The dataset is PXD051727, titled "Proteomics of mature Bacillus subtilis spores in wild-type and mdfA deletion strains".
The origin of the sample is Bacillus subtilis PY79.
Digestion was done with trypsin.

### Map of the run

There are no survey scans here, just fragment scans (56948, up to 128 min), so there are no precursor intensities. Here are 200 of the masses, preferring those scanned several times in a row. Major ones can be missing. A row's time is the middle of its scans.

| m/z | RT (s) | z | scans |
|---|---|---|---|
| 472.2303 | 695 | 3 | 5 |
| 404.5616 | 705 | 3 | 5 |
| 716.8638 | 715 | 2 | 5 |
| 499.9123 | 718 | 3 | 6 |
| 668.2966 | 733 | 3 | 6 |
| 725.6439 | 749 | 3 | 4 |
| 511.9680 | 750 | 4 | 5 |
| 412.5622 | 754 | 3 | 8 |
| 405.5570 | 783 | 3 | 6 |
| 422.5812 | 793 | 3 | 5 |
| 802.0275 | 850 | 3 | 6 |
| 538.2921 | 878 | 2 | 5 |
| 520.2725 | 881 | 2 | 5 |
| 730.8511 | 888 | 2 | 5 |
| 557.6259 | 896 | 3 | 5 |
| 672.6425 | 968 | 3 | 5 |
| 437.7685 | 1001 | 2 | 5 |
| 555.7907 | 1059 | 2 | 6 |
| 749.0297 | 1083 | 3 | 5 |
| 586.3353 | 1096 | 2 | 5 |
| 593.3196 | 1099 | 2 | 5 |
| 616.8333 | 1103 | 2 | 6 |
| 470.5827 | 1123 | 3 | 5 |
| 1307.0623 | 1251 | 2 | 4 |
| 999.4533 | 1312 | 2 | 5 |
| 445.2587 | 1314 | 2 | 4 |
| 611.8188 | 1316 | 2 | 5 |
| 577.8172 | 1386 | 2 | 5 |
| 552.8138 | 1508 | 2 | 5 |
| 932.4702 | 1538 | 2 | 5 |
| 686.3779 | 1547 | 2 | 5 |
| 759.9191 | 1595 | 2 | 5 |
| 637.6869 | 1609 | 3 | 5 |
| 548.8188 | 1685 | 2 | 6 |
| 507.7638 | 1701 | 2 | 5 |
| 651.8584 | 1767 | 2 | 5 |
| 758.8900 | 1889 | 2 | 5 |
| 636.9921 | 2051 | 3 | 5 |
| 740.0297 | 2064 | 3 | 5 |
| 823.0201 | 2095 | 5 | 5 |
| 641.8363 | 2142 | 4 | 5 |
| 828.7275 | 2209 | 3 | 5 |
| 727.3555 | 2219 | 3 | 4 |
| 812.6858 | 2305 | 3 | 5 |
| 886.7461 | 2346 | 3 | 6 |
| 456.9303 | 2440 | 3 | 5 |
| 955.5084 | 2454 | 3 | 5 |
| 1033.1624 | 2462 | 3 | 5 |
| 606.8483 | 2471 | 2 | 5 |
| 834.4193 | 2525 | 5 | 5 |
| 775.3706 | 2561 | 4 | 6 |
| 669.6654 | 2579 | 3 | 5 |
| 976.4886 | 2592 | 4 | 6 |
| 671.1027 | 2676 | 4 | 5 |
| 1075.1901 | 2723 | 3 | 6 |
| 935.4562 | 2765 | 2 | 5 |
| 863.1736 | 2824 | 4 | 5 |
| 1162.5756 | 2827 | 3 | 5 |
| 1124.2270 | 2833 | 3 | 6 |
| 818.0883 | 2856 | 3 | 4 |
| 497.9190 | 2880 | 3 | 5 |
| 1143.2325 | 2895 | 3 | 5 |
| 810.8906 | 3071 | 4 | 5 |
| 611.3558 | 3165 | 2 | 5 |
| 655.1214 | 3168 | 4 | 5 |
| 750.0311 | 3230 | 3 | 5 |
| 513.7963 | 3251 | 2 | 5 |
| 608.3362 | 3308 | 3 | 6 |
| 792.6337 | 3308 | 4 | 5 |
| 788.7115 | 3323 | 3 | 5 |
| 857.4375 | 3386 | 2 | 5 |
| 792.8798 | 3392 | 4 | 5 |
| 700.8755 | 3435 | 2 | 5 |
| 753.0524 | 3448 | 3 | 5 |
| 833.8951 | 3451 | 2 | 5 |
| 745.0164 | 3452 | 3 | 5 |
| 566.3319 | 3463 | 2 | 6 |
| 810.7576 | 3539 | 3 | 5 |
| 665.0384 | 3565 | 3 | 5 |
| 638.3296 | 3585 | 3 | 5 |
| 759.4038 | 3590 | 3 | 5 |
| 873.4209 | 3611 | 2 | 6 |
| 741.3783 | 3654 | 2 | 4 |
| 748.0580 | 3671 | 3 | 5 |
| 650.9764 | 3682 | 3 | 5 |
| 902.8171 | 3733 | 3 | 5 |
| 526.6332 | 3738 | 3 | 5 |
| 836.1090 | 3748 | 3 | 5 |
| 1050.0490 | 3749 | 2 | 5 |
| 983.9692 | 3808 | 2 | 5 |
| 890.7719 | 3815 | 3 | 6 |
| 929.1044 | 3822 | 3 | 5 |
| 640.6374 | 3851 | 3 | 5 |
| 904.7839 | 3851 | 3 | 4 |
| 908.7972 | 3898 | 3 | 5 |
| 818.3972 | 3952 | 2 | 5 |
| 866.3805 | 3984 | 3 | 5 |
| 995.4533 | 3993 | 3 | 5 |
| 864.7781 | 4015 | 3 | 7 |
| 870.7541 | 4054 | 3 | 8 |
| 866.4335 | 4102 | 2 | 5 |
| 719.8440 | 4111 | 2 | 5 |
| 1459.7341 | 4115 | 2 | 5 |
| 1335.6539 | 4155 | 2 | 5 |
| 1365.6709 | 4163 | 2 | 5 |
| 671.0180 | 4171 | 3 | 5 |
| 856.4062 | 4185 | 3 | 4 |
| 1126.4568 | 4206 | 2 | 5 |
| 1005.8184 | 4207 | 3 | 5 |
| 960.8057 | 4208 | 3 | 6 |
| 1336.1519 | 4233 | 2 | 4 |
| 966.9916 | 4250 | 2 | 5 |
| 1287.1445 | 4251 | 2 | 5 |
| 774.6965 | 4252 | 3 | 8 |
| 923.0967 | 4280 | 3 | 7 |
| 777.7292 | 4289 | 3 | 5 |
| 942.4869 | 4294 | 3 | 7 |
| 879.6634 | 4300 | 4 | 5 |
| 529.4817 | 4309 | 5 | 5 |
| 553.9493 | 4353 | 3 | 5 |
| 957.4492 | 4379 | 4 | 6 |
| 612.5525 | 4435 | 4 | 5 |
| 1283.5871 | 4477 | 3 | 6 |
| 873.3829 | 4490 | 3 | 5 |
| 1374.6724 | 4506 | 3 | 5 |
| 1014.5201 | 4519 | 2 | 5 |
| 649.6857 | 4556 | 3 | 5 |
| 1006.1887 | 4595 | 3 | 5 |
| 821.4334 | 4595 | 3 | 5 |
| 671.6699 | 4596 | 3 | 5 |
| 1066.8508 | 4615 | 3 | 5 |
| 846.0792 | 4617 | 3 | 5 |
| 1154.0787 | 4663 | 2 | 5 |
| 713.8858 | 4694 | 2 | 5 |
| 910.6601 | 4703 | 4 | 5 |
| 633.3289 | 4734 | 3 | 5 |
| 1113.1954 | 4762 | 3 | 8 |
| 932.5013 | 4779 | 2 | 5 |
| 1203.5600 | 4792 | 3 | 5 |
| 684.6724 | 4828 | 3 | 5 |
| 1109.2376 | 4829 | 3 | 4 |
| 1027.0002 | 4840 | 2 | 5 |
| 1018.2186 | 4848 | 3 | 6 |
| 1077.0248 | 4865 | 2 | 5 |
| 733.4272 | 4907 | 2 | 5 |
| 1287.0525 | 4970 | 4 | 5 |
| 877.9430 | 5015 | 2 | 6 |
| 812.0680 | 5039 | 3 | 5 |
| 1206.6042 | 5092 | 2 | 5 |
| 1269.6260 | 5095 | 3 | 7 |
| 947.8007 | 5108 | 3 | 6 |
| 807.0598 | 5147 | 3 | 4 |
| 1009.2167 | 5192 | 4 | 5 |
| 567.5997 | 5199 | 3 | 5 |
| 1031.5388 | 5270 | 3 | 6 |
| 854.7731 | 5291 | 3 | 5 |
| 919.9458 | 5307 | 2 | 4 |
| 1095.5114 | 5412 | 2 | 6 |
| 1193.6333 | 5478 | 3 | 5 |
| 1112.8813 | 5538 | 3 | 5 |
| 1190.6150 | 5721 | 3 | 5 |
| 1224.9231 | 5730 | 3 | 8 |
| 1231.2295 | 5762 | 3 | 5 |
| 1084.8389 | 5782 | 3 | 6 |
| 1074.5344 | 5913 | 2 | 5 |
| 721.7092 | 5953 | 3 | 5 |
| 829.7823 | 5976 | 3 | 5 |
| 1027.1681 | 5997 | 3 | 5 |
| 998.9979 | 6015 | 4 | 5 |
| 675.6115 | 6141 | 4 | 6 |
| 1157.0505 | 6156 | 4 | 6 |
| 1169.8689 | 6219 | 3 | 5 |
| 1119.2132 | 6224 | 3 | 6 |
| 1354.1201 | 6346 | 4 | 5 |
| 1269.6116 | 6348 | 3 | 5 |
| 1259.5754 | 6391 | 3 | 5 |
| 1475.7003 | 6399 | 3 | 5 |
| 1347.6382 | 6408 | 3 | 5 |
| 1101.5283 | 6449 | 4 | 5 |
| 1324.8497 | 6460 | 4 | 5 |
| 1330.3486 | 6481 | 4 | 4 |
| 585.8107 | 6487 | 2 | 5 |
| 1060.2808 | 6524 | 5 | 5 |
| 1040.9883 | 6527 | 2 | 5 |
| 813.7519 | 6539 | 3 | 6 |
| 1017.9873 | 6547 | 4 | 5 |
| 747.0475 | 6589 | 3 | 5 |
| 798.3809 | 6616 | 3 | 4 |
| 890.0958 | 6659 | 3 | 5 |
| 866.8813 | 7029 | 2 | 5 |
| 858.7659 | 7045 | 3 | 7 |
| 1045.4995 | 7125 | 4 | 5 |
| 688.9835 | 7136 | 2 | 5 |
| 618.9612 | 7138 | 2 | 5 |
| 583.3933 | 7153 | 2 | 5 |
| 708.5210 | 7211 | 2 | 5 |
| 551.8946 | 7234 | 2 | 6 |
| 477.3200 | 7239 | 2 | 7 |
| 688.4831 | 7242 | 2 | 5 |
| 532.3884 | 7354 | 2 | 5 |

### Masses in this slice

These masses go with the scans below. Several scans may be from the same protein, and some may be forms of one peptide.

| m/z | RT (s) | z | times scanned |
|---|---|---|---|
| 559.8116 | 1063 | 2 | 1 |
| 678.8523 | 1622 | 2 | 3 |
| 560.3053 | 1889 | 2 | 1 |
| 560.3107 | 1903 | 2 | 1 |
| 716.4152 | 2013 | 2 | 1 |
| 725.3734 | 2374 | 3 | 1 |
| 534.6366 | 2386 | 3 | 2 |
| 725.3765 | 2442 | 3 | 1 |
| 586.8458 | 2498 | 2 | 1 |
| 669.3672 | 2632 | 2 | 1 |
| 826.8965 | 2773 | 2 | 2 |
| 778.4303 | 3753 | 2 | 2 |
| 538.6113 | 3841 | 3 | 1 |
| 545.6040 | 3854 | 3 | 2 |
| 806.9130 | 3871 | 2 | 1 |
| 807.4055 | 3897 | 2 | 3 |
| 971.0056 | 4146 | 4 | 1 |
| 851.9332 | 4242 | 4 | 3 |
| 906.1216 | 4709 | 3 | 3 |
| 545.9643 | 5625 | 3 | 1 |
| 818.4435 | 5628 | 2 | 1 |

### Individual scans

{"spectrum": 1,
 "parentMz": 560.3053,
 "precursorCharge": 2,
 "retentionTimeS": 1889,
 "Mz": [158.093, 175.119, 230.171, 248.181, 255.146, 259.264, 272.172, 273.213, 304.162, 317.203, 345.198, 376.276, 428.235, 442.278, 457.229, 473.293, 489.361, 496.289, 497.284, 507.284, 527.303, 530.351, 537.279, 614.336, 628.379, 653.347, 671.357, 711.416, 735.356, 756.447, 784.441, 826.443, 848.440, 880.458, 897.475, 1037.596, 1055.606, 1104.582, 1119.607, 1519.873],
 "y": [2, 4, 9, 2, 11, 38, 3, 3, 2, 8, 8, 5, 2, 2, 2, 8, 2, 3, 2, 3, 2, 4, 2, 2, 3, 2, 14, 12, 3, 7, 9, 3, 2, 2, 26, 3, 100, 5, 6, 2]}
Candidate: (+229.16)-DM(+15.99)VSGLPR - highly likely
Interpreted peaks: 175.119 y1 +R, 272.172 y2 +P, 442.278 y4 +GL, 628.379 y6 +VS, 345.198 b1 +(+229.16)-D, 735.356 b5, 848.440 b6 +L, 158.093 y1-NH3, 255.146 y2-NH3, 711.416 y7-CH4SO, 428.235 b2-CH4SO, 527.303 b3-CH4SO, 614.336 b4-CH4SO, 671.357 b5-CH4SO, 784.441 b6-CH4SO, 317.203 a1, 1119.607 precursor, 230.171 cleaved tag

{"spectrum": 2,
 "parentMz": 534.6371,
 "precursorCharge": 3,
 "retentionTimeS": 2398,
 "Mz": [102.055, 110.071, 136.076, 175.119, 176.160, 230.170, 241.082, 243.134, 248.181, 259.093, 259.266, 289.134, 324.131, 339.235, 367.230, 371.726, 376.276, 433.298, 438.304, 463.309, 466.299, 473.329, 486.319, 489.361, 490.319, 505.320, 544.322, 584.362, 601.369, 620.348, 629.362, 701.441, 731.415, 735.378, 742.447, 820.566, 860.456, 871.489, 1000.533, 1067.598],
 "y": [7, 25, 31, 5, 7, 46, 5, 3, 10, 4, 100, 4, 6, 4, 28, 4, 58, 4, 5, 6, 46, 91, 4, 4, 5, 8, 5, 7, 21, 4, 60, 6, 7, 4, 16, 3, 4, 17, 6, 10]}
Candidate: (+229.16)-HVYLEEEPK(+229.16) - almost certain
Interpreted peaks: 376.276 y1 +K(+229.16), 473.329 y2 +P, 731.415 y4 +EE, 860.456 y5 +E, 367.230 b1 +(+229.16)-H, 466.299 b2 +V, 629.362 b3 +Y, 742.447 b4 +L, 371.726 b4²⁺, 871.489 b5 +E, 1000.533 b6 +E, 584.362 y3-H2O, 339.235 a1, 438.304 a2, 601.369 a3, 241.082 int. EE-H2O, 243.134 int. LE, 259.093 int. EE, 102.055 E immonium, 110.071 H immonium, 136.076 Y immonium, 230.170 cleaved tag

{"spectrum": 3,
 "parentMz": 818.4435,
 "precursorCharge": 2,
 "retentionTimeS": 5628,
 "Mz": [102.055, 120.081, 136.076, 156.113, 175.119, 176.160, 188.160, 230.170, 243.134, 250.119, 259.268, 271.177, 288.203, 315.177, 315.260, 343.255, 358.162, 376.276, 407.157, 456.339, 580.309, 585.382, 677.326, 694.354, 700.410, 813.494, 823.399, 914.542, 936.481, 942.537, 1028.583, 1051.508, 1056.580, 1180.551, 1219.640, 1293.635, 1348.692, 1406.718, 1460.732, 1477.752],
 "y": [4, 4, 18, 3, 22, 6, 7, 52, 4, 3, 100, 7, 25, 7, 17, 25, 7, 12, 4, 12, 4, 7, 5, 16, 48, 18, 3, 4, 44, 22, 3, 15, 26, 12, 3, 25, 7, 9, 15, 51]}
Candidate: (+229.16)-LLEDLENYELR - almost certain
Interpreted peaks: 175.119 y1 +R, 288.203 y2 +L, 580.309 y4 +YE, 694.354 y5 +N, 823.399 y6 +E, 936.481 y7 +L, 1051.508 y8 +D, 1180.551 y9 +E, 1293.635 y10 +L, 343.255 b1 +(+229.16)-L, 456.339 b2 +L, 585.382 b3 +E, 700.410 b4 +D, 813.494 b5 +L, 942.537 b6 +E, 1056.580 b7 +N, 1219.640 b8 +Y, 1348.692 b9 +E, 271.177 y2-NH3, 677.326 y5-NH3, 315.260 a1, 914.542 a6, 1028.583 a7, 243.134 int. LE, 358.162 int. LED, 407.157 int. ENY, 102.055 E immonium, 136.076 Y immonium, 230.170 cleaved tag

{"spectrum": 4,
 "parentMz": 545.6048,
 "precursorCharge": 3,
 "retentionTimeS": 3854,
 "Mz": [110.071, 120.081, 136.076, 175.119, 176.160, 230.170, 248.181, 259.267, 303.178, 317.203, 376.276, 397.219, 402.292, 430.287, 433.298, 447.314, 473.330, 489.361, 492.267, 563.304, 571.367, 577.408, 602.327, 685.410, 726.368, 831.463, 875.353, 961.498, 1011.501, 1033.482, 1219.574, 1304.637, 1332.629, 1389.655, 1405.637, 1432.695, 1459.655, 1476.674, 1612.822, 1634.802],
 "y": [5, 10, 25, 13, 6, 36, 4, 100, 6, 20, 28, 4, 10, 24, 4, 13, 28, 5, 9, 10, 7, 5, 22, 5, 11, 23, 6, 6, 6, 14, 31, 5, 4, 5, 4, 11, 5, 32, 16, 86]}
Candidate: (+229.16)-ADFYVADIGEGAR with a sodium ion in place of a proton (+21.982 Da); the site is not settled - highly likely
Interpreted peaks: 175.119 y1 +R, 303.178 y3 +GA, 602.327 y6 +IGE, 1219.574 y11, 563.304 b3 +(+229.16)-ADF, 726.368 b4 +Y, 1033.482 b7 +VAD(+21.98), 1332.629 b10 +IGE, 1389.655 b11 +G, 1304.637 a10, 1634.802 precursor, 120.081 F immonium, 136.076 Y immonium, 230.170 cleaved tag

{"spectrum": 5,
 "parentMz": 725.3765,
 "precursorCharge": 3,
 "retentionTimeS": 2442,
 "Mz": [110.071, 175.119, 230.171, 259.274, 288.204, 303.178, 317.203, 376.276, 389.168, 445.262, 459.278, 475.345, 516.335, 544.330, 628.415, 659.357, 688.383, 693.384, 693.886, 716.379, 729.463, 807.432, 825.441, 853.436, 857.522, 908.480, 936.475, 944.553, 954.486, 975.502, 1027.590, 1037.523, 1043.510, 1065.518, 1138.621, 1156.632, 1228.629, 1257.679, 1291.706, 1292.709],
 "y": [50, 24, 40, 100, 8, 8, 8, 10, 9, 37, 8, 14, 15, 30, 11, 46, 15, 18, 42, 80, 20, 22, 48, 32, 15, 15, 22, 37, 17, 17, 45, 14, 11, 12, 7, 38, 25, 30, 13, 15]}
Candidate: (+229.16)-SQVN(+0.98)GHTEM(+15.99)SQTNIILR - almost certain
Interpreted peaks: 175.119 y1 +R, 288.204 y2 +L, 628.415 y5 +NII, 729.463 y6 +T, 857.522 y7 +Q, 944.553 y8 +S, 317.203 b1 +(+229.16)-S, 445.262 b2 +Q, 544.330 b3 +V, 659.357 b4 +N(+0.98), 716.379 b5 +G, 853.436 b6 +H, 954.486 b7 +T, 1027.590 y9-CH4SO, 1156.632 y10-CH4SO, 1257.679 y11-CH4SO, 936.475 b7-H2O, 1065.518 b8-H2O, 516.335 a3, 688.383 a5, 825.441 a6, 110.071 H immonium, 230.171 cleaved tag

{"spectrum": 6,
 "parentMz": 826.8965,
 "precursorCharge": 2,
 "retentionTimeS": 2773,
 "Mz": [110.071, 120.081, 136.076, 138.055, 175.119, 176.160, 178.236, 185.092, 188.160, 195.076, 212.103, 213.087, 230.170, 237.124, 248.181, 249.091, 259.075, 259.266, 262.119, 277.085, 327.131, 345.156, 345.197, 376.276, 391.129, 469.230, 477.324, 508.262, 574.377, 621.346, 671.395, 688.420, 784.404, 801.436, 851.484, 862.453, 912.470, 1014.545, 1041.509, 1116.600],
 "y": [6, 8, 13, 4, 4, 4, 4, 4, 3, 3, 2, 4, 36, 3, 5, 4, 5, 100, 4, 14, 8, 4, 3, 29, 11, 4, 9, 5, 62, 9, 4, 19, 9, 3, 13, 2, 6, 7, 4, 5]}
Candidate: M(+15.99)ENFTYYNPTK(+229.16) - almost certain
Interpreted peaks: 376.276 y1 +K(+229.16), 477.324 y2 +T, 574.377 y3 +P, 688.420 y4 +N, 851.484 y5 +Y, 1014.545 y6 +Y, 277.085 b2 +M(+15.99)E, 391.129 b3 +N, 671.395 y4-NH3, 213.087 b2-CH4SO, 259.075 b2-H2O, 327.131 b3-CH4SO, 249.091 a2, 212.103 int. NP, 262.119 int. NF, 120.081 F immonium, 136.076 Y immonium, 230.170 cleaved tag

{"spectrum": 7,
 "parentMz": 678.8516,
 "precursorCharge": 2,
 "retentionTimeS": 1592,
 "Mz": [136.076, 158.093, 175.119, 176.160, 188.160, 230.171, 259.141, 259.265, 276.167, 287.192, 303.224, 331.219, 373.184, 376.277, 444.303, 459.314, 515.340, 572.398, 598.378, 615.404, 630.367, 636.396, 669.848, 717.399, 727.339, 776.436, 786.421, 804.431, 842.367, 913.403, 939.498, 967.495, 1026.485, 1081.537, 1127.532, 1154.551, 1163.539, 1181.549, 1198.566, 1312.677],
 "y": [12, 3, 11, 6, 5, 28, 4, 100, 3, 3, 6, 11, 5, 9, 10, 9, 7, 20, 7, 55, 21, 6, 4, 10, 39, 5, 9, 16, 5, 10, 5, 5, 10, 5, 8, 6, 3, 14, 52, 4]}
Candidate: (+229.16)-TLADSSYNTR - almost certain
Interpreted peaks: 175.119 y1 +R, 276.167 y2 +T, 727.339 y6, 842.367 y7 +D, 913.403 y8 +A, 1026.485 y9 +L, 331.219 b1 +(+229.16)-T, 444.303 b2 +L, 515.340 b3 +A, 630.367 b4 +D, 717.399 b5 +S, 804.431 b6 +S, 967.495 b7 +Y, 1081.537 b8 +N, 158.093 y1-NH3, 259.141 y2-NH3, 373.184 y3-NH3, 786.421 b6-H2O, 303.224 a1, 776.436 a6, 939.498 a7, 669.848 precursor-H2O²⁺, 136.076 Y immonium, 230.171 cleaved tag

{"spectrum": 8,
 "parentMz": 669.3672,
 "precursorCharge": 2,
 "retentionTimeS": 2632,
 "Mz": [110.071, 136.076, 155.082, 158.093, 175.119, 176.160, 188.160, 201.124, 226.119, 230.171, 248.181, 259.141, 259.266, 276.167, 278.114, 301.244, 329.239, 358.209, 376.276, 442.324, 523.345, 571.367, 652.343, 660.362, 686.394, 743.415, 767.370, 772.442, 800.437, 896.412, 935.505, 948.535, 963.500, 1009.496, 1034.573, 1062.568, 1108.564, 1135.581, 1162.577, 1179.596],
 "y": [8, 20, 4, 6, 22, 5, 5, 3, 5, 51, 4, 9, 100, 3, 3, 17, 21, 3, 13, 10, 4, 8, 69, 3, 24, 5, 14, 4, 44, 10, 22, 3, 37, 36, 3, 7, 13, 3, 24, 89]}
Candidate: (+229.16)-VLEDGGYVTR - almost certain
Interpreted peaks: 175.119 y1 +R, 276.167 y2 +T, 652.343 y6, 767.370 y7 +D, 896.412 y8 +E, 1009.496 y9 +L, 329.239 b1 +(+229.16)-V, 442.324 b2 +L, 571.367 b3 +E, 686.394 b4 +D, 743.415 b5 +G, 800.437 b6 +G, 963.500 b7 +Y, 1062.568 b8 +V, 158.093 y1-NH3, 259.141 y2-NH3, 358.209 y3-NH3, 301.244 a1, 772.442 a6, 935.505 a7, 1034.573 a8, 660.362 precursor-H2O²⁺, 201.124 int. VT, 278.114 int. GGY, 136.076 Y immonium, 230.171 cleaved tag

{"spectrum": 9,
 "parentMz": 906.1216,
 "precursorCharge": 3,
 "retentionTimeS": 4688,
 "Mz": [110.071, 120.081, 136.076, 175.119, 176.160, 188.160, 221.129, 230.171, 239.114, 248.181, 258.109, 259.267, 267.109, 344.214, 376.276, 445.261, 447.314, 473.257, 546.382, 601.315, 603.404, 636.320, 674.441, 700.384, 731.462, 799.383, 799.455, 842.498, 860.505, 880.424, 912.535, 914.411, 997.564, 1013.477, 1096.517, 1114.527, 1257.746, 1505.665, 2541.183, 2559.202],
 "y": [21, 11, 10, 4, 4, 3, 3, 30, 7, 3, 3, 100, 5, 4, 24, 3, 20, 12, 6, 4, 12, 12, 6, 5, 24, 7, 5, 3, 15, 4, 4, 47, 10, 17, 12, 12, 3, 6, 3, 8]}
Candidate: (+229.16)-NEYYDVTFEDLTHEGAGVAK(+229.16) - almost certain
Interpreted peaks: 376.276 y1 +K(+229.16), 447.314 y2 +A, 546.382 y3 +V, 603.404 y4 +G, 674.441 y5 +A, 731.462 y6 +G, 860.505 y7 +E, 997.564 y8 +H, 344.214 b1 +(+229.16)-N, 473.257 b2 +E, 636.320 b3 +Y, 799.383 b4 +Y, 914.411 b5 +D, 1013.477 b6 +V, 1114.527 b7 +T, 1505.665 b10 +FED, 842.498 y7-H2O, 1096.517 b7-H2O, 445.261 a2, 239.114 int. TH, 258.109 int. EGA, 267.109 int. HE, 110.071 H immonium, 120.081 F immonium, 136.076 Y immonium, 230.171 cleaved tag

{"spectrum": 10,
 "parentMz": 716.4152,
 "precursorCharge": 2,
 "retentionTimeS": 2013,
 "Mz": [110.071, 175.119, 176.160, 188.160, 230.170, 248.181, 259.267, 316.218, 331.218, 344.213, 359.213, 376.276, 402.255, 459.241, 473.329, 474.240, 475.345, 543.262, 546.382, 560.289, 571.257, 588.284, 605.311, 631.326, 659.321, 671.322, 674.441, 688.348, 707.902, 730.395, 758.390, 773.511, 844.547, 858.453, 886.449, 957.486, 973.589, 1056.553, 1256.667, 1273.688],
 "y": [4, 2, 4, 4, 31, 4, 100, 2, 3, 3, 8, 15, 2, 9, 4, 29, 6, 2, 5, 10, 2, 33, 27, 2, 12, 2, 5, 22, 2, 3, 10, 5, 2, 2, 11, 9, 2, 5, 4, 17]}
Candidate: (+229.16)-NDEAVQAVK(+229.16) - almost certain
Interpreted peaks: 376.276 y1 +K(+229.16), 475.345 y2 +V, 546.382 y3 +A, 674.441 y4 +Q, 773.511 y5 +V, 844.547 y6 +A, 973.589 y7 +E, 344.213 b1 +(+229.16)-N, 459.241 b2 +D, 588.284 b3 +E, 659.321 b4 +A, 758.390 b5 +V, 886.449 b6 +Q, 957.486 b7 +A, 1056.553 b8 +V, 571.257 b3-NH3, 316.218 a1, 560.289 a3, 631.326 a4, 730.395 a5, 858.453 a6, 707.902 precursor-NH3²⁺, 230.170 cleaved tag

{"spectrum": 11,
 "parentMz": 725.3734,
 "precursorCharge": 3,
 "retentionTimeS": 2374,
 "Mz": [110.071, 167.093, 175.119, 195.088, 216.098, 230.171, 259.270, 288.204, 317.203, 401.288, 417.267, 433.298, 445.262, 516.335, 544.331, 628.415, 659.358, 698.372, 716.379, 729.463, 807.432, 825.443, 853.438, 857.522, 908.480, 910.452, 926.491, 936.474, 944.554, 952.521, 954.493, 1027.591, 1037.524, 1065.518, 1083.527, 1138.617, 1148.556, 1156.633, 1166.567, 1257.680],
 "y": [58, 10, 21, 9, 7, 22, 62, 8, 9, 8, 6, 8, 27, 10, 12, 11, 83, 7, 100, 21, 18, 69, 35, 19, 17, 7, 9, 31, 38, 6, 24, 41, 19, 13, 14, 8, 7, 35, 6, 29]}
Same precursor as scan 5. The peaks in common include that scan's b6, b7, y1, y2, y5, y6, y7 and y8.
Candidate: (+229.16)-SQVN(+0.98)GHTEM(+15.99)SQTNIILR - almost certain
Interpreted peaks: 175.119 y1 +R, 288.204 y2 +L, 401.288 y3 +I, 628.415 y5 +NI, 729.463 y6 +T, 857.522 y7 +Q, 944.554 y8 +S, 317.203 b1 +(+229.16)-S, 445.262 b2 +Q, 544.331 b3 +V, 659.358 b4 +N(+0.98), 716.379 b5 +G, 853.438 b6 +H, 954.493 b7 +T, 1083.527 b8 +E, 1027.591 y9-CH4SO, 1156.633 y10-CH4SO, 1257.680 y11-CH4SO, 698.372 b5-H2O, 936.474 b7-H2O, 1065.518 b8-H2O, 1166.567 b9-CH4SO, 417.267 a2, 516.335 a3, 825.443 a6, 926.491 a7, 167.093 int. GH-CO, 195.088 int. GH, 216.098 int. SQ, 110.071 H immonium, 230.171 cleaved tag

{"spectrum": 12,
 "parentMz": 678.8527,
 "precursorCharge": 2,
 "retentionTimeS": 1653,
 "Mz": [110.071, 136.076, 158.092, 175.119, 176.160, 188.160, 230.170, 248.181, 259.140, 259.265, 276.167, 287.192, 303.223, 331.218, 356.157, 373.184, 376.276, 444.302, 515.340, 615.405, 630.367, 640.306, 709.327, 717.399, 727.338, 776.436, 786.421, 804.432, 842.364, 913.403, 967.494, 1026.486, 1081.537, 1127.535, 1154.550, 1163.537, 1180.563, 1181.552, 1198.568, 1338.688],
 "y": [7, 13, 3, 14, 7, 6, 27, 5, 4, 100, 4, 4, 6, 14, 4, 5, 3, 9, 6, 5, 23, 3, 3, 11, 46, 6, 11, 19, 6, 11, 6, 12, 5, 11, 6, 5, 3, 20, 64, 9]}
Same precursor as scan 7. Recurring here: that scan's b7, b8, y1, y2, y6, y7, y8 and y9.
Candidate: (+229.16)-TLADSSYNTR - almost certain
Interpreted peaks: 175.119 y1 +R, 276.167 y2 +T, 640.306 y5 +SYN, 727.338 y6 +S, 842.364 y7 +D, 913.403 y8 +A, 1026.486 y9 +L, 331.218 b1 +(+229.16)-T, 444.302 b2 +L, 515.340 b3 +A, 630.367 b4 +D, 717.399 b5 +S, 804.432 b6 +S, 967.494 b7 +Y, 1081.537 b8 +N, 158.092 y1-NH3, 259.140 y2-NH3, 373.184 y3-NH3, 709.327 y6-H2O, 786.421 b6-H2O, 303.223 a1, 776.436 a6, 136.076 Y immonium, 230.170 cleaved tag

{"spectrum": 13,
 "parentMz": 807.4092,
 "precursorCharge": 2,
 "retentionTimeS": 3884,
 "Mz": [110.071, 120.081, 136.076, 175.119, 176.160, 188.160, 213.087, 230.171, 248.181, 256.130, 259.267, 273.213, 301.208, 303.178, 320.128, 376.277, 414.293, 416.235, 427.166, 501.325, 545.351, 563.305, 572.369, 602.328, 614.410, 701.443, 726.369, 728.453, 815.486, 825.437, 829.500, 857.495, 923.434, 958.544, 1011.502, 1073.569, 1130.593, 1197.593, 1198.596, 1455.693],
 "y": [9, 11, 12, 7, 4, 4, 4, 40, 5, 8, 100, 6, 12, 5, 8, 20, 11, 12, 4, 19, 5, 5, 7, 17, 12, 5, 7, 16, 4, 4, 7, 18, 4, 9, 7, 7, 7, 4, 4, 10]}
Candidate: (+229.16)-ADFYVADIGEGAR isolated at M+1 - almost certain
Interpreted peaks: 175.119 y1 +R, 303.178 y3 +GA, 602.328 y6 +IGE, 1197.593 y11, 301.208 b1 +(+229.16)-A, 416.235 b2 +D, 563.305 b3 +F, 726.369 b4 +Y, 825.437 b5 +V, 1011.502 b7 +AD, 273.213 a1, 120.081 F immonium, 136.076 Y immonium, 230.171 cleaved tag, 1198.596 y11 isotope

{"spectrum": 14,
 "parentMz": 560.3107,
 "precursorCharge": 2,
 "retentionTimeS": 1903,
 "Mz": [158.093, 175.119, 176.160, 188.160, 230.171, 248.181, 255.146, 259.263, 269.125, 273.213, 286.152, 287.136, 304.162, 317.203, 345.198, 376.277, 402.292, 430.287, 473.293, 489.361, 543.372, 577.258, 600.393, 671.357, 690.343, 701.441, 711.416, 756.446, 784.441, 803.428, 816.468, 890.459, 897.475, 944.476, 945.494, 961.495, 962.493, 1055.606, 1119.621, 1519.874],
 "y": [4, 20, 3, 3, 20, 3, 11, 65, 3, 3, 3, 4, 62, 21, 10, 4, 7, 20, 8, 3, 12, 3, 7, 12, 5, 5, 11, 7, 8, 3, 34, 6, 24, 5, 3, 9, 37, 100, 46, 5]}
Candidate: (+229.16)-DM(+15.99)VSGLPR - about even; alternatively (+229.16)-SLLSEADR - less likely
Interpreted peaks under the best match: 175.119 y1 +R, 345.198 b1 +(+229.16)-D, 945.494 b7, 158.093 y1-NH3, 255.146 y2-NH3, 711.416 y7-CH4SO, 671.357 b5-CH4SO, 784.441 b6-CH4SO, 317.203 a1, 230.171 cleaved tag

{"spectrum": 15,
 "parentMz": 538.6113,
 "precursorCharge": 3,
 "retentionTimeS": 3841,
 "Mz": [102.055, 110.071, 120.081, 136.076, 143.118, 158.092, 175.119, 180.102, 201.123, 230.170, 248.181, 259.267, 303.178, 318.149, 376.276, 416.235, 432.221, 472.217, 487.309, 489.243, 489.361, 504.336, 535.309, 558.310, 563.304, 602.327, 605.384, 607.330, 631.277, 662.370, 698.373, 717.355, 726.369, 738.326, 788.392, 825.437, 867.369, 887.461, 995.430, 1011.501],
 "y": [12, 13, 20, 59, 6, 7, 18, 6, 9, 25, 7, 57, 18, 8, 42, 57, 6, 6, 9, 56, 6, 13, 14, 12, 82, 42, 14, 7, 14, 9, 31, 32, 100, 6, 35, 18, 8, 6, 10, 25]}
Candidate: (+229.16)-ADFYVADIGEGAR isolated at M+1 - almost certain
Interpreted peaks: 175.119 y1 +R, 303.178 y3 +GA, 432.221 y4 +E, 489.243 y5 +G, 602.327 y6 +I, 717.355 y7 +D, 788.392 y8 +A, 887.461 y9 +V, 416.235 b2 +(+229.16)-AD, 563.304 b3 +F, 726.369 b4 +Y, 825.437 b5 +V, 1011.501 b7 +AD, 158.092 y1-NH3, 472.217 y5-NH3, 535.309 a3, 698.373 a4, 102.055 E immonium, 120.081 F immonium, 136.076 Y immonium, 230.170 cleaved tag

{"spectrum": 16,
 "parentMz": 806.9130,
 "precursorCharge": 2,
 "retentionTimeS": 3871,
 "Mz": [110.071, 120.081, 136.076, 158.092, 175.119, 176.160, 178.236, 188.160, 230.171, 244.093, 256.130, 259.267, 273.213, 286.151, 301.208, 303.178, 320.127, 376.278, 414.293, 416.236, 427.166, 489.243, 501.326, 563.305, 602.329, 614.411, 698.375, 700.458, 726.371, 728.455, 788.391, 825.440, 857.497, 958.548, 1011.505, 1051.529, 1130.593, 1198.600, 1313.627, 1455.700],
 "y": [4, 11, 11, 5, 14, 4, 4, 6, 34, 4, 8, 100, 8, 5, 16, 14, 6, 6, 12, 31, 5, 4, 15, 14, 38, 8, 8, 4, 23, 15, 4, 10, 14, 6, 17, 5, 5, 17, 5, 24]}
Relative to scan 4, this peptide measures about 21.98 Da lighter. The peaks in common include that scan's b3, b4, y1, y3 and y6. Moved by the same mass: that scan's b7 to 1011.505.
Candidate: (+229.16)-ADFYVADIGEGAR - almost certain
Interpreted peaks: 175.119 y1 +R, 303.178 y3 +GA, 489.243 y5 +GE, 602.329 y6 +I, 788.391 y8 +AD, 301.208 b1 +(+229.16)-A, 416.236 b2 +D, 563.305 b3 +F, 726.371 b4 +Y, 825.440 b5 +V, 1011.505 b7 +AD, 158.092 y1-NH3, 286.151 y3-NH3, 273.213 a1, 698.375 a4, 244.093 int. GEG, 120.081 F immonium, 136.076 Y immonium, 230.171 cleaved tag

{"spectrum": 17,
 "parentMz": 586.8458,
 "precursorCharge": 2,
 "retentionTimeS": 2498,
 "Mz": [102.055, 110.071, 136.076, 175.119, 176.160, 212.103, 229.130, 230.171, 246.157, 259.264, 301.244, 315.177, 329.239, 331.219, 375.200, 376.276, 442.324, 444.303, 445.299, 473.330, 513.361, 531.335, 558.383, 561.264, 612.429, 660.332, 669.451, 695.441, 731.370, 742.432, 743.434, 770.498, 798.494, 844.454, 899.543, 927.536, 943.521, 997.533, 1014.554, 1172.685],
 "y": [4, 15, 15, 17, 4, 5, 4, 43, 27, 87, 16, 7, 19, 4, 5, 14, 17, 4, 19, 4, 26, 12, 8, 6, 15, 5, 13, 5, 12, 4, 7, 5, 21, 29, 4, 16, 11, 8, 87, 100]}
Candidate: (+229.16)-VLAVGEEAR - almost certain
Interpreted peaks: 175.119 y1 +R, 246.157 y2 +A, 375.200 y3 +E, 561.264 y5 +GE, 660.332 y6 +V, 731.370 y7 +A, 844.454 y8 +L, 329.239 b1 +(+229.16)-V, 442.324 b2 +L, 513.361 b3 +A, 612.429 b4 +V, 669.451 b5 +G, 798.494 b6 +E, 927.536 b7 +E, 229.130 y2-NH3, 301.244 a1, 770.498 a6, 899.543 a7, 1172.685 precursor, 102.055 E immonium, 230.171 cleaved tag

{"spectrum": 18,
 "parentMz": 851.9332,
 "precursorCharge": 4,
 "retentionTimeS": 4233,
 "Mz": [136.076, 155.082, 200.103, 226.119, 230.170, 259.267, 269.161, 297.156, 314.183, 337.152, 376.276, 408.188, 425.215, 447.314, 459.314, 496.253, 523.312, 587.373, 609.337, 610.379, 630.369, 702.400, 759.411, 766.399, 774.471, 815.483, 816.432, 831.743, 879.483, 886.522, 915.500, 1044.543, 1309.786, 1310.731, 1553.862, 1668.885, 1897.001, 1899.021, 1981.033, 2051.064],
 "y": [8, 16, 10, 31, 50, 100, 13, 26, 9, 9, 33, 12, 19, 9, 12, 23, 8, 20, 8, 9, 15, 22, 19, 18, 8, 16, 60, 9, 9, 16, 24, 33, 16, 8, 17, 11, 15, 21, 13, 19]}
Candidate: (+229.16)-ALSEEGVEVM(+15.99)AM(+15.99)DIDEDK(+229.16)VNEYAK(+229.16) - almost certain
Interpreted peaks: 376.276 y1 +K(+229.16), 447.314 y2 +A, 610.379 y3 +Y, 1309.786 y7, 1553.862 y9 +ED, 1668.885 y10 +D, 1897.001 y12 +DI, 630.369 b4, 759.411 b5 +E, 816.432 b6 +G, 915.500 b7 +V, 1044.543 b8 +E, 2051.064 y14-CH4SO, 136.076 Y immonium, 230.170 cleaved tag

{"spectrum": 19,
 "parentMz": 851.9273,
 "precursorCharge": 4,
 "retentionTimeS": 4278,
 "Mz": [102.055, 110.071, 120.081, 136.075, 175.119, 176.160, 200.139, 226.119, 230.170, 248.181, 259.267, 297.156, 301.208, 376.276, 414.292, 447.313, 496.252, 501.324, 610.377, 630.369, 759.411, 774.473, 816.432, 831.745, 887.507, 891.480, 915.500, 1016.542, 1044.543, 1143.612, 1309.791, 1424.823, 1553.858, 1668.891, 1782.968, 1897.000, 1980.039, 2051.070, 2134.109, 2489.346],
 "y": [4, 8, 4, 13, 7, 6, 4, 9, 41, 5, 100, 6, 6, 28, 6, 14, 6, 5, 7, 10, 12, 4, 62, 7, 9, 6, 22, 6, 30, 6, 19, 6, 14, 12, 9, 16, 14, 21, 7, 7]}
The same precursor as scan 18. The peaks in common include scan 18's b8, y1, y2, y3, y7, y9, y10 and y12.
Candidate: (+229.16)-ALSEEGVEVM(+15.99)AM(+15.99)DIDEDK(+229.16)VNEYAK(+229.16) - highly likely
Interpreted peaks: 376.276 y1 +K(+229.16), 447.313 y2 +A, 610.377 y3 +Y, 1309.791 y7, 1424.823 y8 +D, 1553.858 y9 +E, 1668.891 y10 +D, 1897.000 y12 +DI, 301.208 b1 +(+229.16)-A, 414.292 b2 +L, 501.324 b3 +S, 630.369 b4 +E, 759.411 b5 +E, 816.432 b6 +G, 915.500 b7 +V, 1044.543 b8 +E, 1143.612 b9 +V, 1980.039 y13-CH4SO, 2051.070 y14-CH4SO, 887.507 a7, 1016.542 a8, 102.055 E immonium, 136.075 Y immonium, 230.170 cleaved tag

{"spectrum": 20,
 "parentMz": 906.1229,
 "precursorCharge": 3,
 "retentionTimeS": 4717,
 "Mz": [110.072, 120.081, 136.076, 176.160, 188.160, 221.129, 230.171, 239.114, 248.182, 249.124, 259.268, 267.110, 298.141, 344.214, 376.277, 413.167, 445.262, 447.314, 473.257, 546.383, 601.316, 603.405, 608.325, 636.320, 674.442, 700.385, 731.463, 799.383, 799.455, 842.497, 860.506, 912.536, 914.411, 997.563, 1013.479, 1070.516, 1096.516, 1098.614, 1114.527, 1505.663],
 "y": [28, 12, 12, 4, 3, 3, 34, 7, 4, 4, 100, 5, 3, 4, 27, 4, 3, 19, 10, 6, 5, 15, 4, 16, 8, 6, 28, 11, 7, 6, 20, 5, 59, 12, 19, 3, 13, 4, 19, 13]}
Same precursor as scan 9 and at about the same time. The peaks in common include that scan's y1, y2, y3, y4, y5, y6, y7 and y8.
Candidate: (+229.16)-NEYYDVTFEDLTHEGAGVAK(+229.16) - almost certain
Interpreted peaks: 376.277 y1 +K(+229.16), 447.314 y2 +A, 546.383 y3 +V, 603.405 y4 +G, 674.442 y5 +A, 731.463 y6 +G, 860.506 y7 +E, 997.563 y8 +H, 1098.614 y9 +T, 344.214 b1 +(+229.16)-N, 473.257 b2 +E, 636.320 b3 +Y, 799.383 b4 +Y, 914.411 b5 +D, 1013.479 b6 +V, 1114.527 b7 +T, 1505.663 b10 +FED, 842.497 y7-H2O, 1096.516 b7-H2O, 445.262 a2, 608.325 a3, 221.129 int. TF-CO, 239.114 int. TH, 249.124 int. TF, 267.110 int. HE, 110.072 H immonium, 120.081 F immonium, 136.076 Y immonium, 230.171 cleaved tag

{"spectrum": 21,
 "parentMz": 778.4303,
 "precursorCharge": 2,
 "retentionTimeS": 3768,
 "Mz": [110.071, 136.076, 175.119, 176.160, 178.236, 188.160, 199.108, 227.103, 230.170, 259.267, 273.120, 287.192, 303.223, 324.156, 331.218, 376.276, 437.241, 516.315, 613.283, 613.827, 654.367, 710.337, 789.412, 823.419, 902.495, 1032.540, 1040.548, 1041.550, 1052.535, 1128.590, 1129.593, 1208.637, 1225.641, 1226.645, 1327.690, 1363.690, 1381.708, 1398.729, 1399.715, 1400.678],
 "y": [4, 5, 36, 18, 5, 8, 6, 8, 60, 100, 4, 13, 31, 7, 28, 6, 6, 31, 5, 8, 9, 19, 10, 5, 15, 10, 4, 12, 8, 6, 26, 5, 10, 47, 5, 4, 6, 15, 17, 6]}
Candidate: (+229.16)-TPPELSADIIDR - almost certain
Interpreted peaks: 175.119 y1 +R, 516.315 y4 +IID, 789.412 y7 +SAD, 902.495 y8 +L, 1128.590 y10 +PE, 1225.641 y11 +P, 331.218 b1 +(+229.16)-T, 654.367 b4 +PPE, 1040.548 b8, 273.120 y2-NH3, 303.223 a1, 324.156 int. PPE, 437.241 int. PPEL, 613.283 int. PELSAD, 230.170 cleaved tag

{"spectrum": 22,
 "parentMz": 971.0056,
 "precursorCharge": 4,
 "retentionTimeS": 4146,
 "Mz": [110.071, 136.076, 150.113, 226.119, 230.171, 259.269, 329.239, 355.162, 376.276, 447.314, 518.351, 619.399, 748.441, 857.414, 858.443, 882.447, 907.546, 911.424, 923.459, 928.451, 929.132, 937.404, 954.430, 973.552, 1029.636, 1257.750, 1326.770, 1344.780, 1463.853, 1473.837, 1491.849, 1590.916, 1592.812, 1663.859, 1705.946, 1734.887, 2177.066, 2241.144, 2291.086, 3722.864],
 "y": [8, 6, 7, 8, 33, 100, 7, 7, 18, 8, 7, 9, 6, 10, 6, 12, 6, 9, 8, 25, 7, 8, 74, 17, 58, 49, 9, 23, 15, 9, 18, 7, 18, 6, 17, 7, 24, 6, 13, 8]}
Candidate: no reliable match

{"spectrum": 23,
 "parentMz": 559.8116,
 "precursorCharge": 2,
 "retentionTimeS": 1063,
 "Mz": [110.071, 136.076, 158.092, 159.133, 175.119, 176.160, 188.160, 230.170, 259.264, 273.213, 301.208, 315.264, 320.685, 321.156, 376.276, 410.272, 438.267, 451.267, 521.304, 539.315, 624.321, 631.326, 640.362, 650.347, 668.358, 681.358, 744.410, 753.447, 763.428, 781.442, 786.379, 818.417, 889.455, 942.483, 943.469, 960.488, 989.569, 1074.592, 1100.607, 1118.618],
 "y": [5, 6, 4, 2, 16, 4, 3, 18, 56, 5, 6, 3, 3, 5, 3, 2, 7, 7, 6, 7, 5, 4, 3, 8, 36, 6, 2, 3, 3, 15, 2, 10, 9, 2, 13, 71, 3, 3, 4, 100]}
Candidate: (+229.16)-AHTELYR - almost certain
Interpreted peaks: 175.119 y1 +R, 451.267 y3 +LY, 681.358 y5 +TE, 818.417 y6 +H, 301.208 b1 +(+229.16)-A, 438.267 b2 +H, 539.315 b3 +T, 668.358 b4 +E, 781.442 b5 +L, 158.092 y1-NH3, 321.156 y2-NH3, 521.304 b3-H2O, 650.347 b4-H2O, 763.428 b5-H2O, 273.213 a1, 410.272 a2, 640.362 a4, 753.447 a5, 1118.618 precursor, 110.071 H immonium, 136.076 Y immonium, 230.170 cleaved tag

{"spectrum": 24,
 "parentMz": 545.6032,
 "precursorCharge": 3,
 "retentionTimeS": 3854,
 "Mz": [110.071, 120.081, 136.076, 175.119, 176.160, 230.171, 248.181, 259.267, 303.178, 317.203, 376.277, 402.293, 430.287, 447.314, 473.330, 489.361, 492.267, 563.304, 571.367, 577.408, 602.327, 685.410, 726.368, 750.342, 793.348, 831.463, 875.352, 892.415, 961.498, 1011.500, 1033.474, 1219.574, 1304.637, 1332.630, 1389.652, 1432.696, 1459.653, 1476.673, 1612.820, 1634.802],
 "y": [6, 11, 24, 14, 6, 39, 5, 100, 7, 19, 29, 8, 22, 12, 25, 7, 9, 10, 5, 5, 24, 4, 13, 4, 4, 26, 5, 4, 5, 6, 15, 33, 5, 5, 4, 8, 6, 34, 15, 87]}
The same precursor as scan 4 and at about the same time. Recurring here: scan 4's b4, b7, b10, b11, y1, y3, y6 and y11.
Candidate: (+229.16)-ADFYVADIGEGAR and a sodium ion in place of a proton (+21.982 Da), position not fixed by the fragments - highly likely
Interpreted peaks: 175.119 y1 +R, 303.178 y3 +GA, 602.327 y6 +IGE, 1219.574 y11, 563.304 b3 +(+229.16)-ADF, 726.368 b4 +Y, 1033.474 b7 +VAD(+21.98), 1332.630 b10 +IGE, 1389.652 b11 +G, 793.348 y8-NH3, 892.415 y9-NH3, 1304.637 a10, 1634.802 precursor, 120.081 F immonium, 136.076 Y immonium, 230.171 cleaved tag

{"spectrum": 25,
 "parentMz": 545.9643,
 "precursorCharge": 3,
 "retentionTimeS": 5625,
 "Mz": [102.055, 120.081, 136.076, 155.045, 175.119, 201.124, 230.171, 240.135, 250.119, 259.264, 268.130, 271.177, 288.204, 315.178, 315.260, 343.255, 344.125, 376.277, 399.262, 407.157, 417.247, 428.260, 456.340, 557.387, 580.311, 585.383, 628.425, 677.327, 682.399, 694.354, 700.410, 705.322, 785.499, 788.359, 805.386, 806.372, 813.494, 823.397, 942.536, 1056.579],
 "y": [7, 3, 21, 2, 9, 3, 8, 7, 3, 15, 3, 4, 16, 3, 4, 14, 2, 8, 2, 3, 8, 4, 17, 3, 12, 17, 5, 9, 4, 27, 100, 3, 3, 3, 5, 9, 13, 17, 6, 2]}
The same neutral mass as scan 3, at another charge and at about the same time. The peaks in common include that scan's b5, b6, b7, y1, y2, y4, y5 and y6.
Candidate: (+229.16)-LLEDLENYELR - almost certain
Interpreted peaks: 175.119 y1 +R, 288.204 y2 +L, 417.247 y3 +E, 580.311 y4 +Y, 694.354 y5 +N, 823.397 y6 +E, 343.255 b1 +(+229.16)-L, 456.340 b2 +L, 585.383 b3 +E, 700.410 b4 +D, 813.494 b5 +L, 942.536 b6 +E, 1056.579 b7 +N, 271.177 y2-NH3, 677.327 y5-NH3, 805.386 y6-H2O, 806.372 y6-NH3, 682.399 b4-H2O, 315.260 a1, 557.387 a3, 785.499 a5, 407.157 int. ENY, 102.055 E immonium, 136.076 Y immonium, 230.171 cleaved tag

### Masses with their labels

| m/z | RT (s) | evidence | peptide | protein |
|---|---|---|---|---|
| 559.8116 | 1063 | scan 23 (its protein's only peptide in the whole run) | (+229.16)-AHTELYR | nrgB (rests on one peptide) |
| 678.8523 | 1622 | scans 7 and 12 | (+229.16)-TLADSSYNTR | galK |
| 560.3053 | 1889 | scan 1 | (+229.16)-DM(+15.99)VSGLPR | mbl |
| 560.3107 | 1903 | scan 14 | (+229.16)-DM(+15.99)VSGLPR (only a guess) | mbl, if the peptide is right |
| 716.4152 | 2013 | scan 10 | (+229.16)-NDEAVQAVK(+229.16) | rlmCD |
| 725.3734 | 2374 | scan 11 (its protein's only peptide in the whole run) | (+229.16)-SQVN(+0.98)GHTEM(+15.99)SQTNIILR | ypzG (rests on one peptide) |
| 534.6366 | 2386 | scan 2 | (+229.16)-HVYLEEEPK(+229.16) | mbl |
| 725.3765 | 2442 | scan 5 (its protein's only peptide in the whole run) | (+229.16)-SQVN(+0.98)GHTEM(+15.99)SQTNIILR | ypzG (rests on one peptide) |
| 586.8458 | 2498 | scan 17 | (+229.16)-VLAVGEEAR | mbl |
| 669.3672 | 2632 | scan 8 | (+229.16)-VLEDGGYVTR | rlmCD |
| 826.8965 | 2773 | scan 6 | M(+15.99)ENFTYYNPTK(+229.16) | yugK |
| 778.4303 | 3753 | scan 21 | (+229.16)-TPPELSADIIDR | mbl |
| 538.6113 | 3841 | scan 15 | (+229.16)-ADFYVADIGEGAR isolated at M+1 | galK |
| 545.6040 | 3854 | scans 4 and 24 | (+229.16)-ADFYVADIGEGAR with a sodium ion in place of a proton (+21.982 Da); the site is not settled | galK |
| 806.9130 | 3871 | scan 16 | (+229.16)-ADFYVADIGEGAR | galK |
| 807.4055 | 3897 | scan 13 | (+229.16)-ADFYVADIGEGAR isolated at M+1 | galK |
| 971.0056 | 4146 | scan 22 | no label | - |
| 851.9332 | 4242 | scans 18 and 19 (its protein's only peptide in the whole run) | (+229.16)-ALSEEGVEVM(+15.99)AM(+15.99)DIDEDK(+229.16)VNEYAK(+229.16) | ktrC (rests on one peptide) |
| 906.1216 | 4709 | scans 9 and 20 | (+229.16)-NEYYDVTFEDLTHEGAGVAK(+229.16) | rlmCD |
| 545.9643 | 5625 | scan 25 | (+229.16)-LLEDLENYELR | yugK |
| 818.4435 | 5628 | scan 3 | (+229.16)-LLEDLENYELR | yugK |

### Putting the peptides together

- Scans 1, 2, 17 and 21: 4 peptides of Cell shape-determining protein Mbl (mbl, P39751). These scans cover residues 41-49, 125-133, 228-235 and 266-277 of its 333 residues. Scan 14 may belong here too.
- Scans 3, 6 and 25: 2 peptides of Probable NADH-dependent butanol dehydrogenase 2 (yugK, O05240). These scans cover residues 1-11 and 231-241 of its 390 residues.
- Scans 4, 7, 12, 13, 15, 16 and 24: 2 peptides of Galactokinase (galK, P39574). These scans cover residues 218-227 and 373-385 of its 390 residues.
- Scans 8, 9, 10 and 20: 3 peptides of 23S rRNA (uracil-C(5))-methyltransferase RlmCD (rlmCD, O31503). These scans cover residues 10-29, 173-181 and 426-435 of its 459 residues.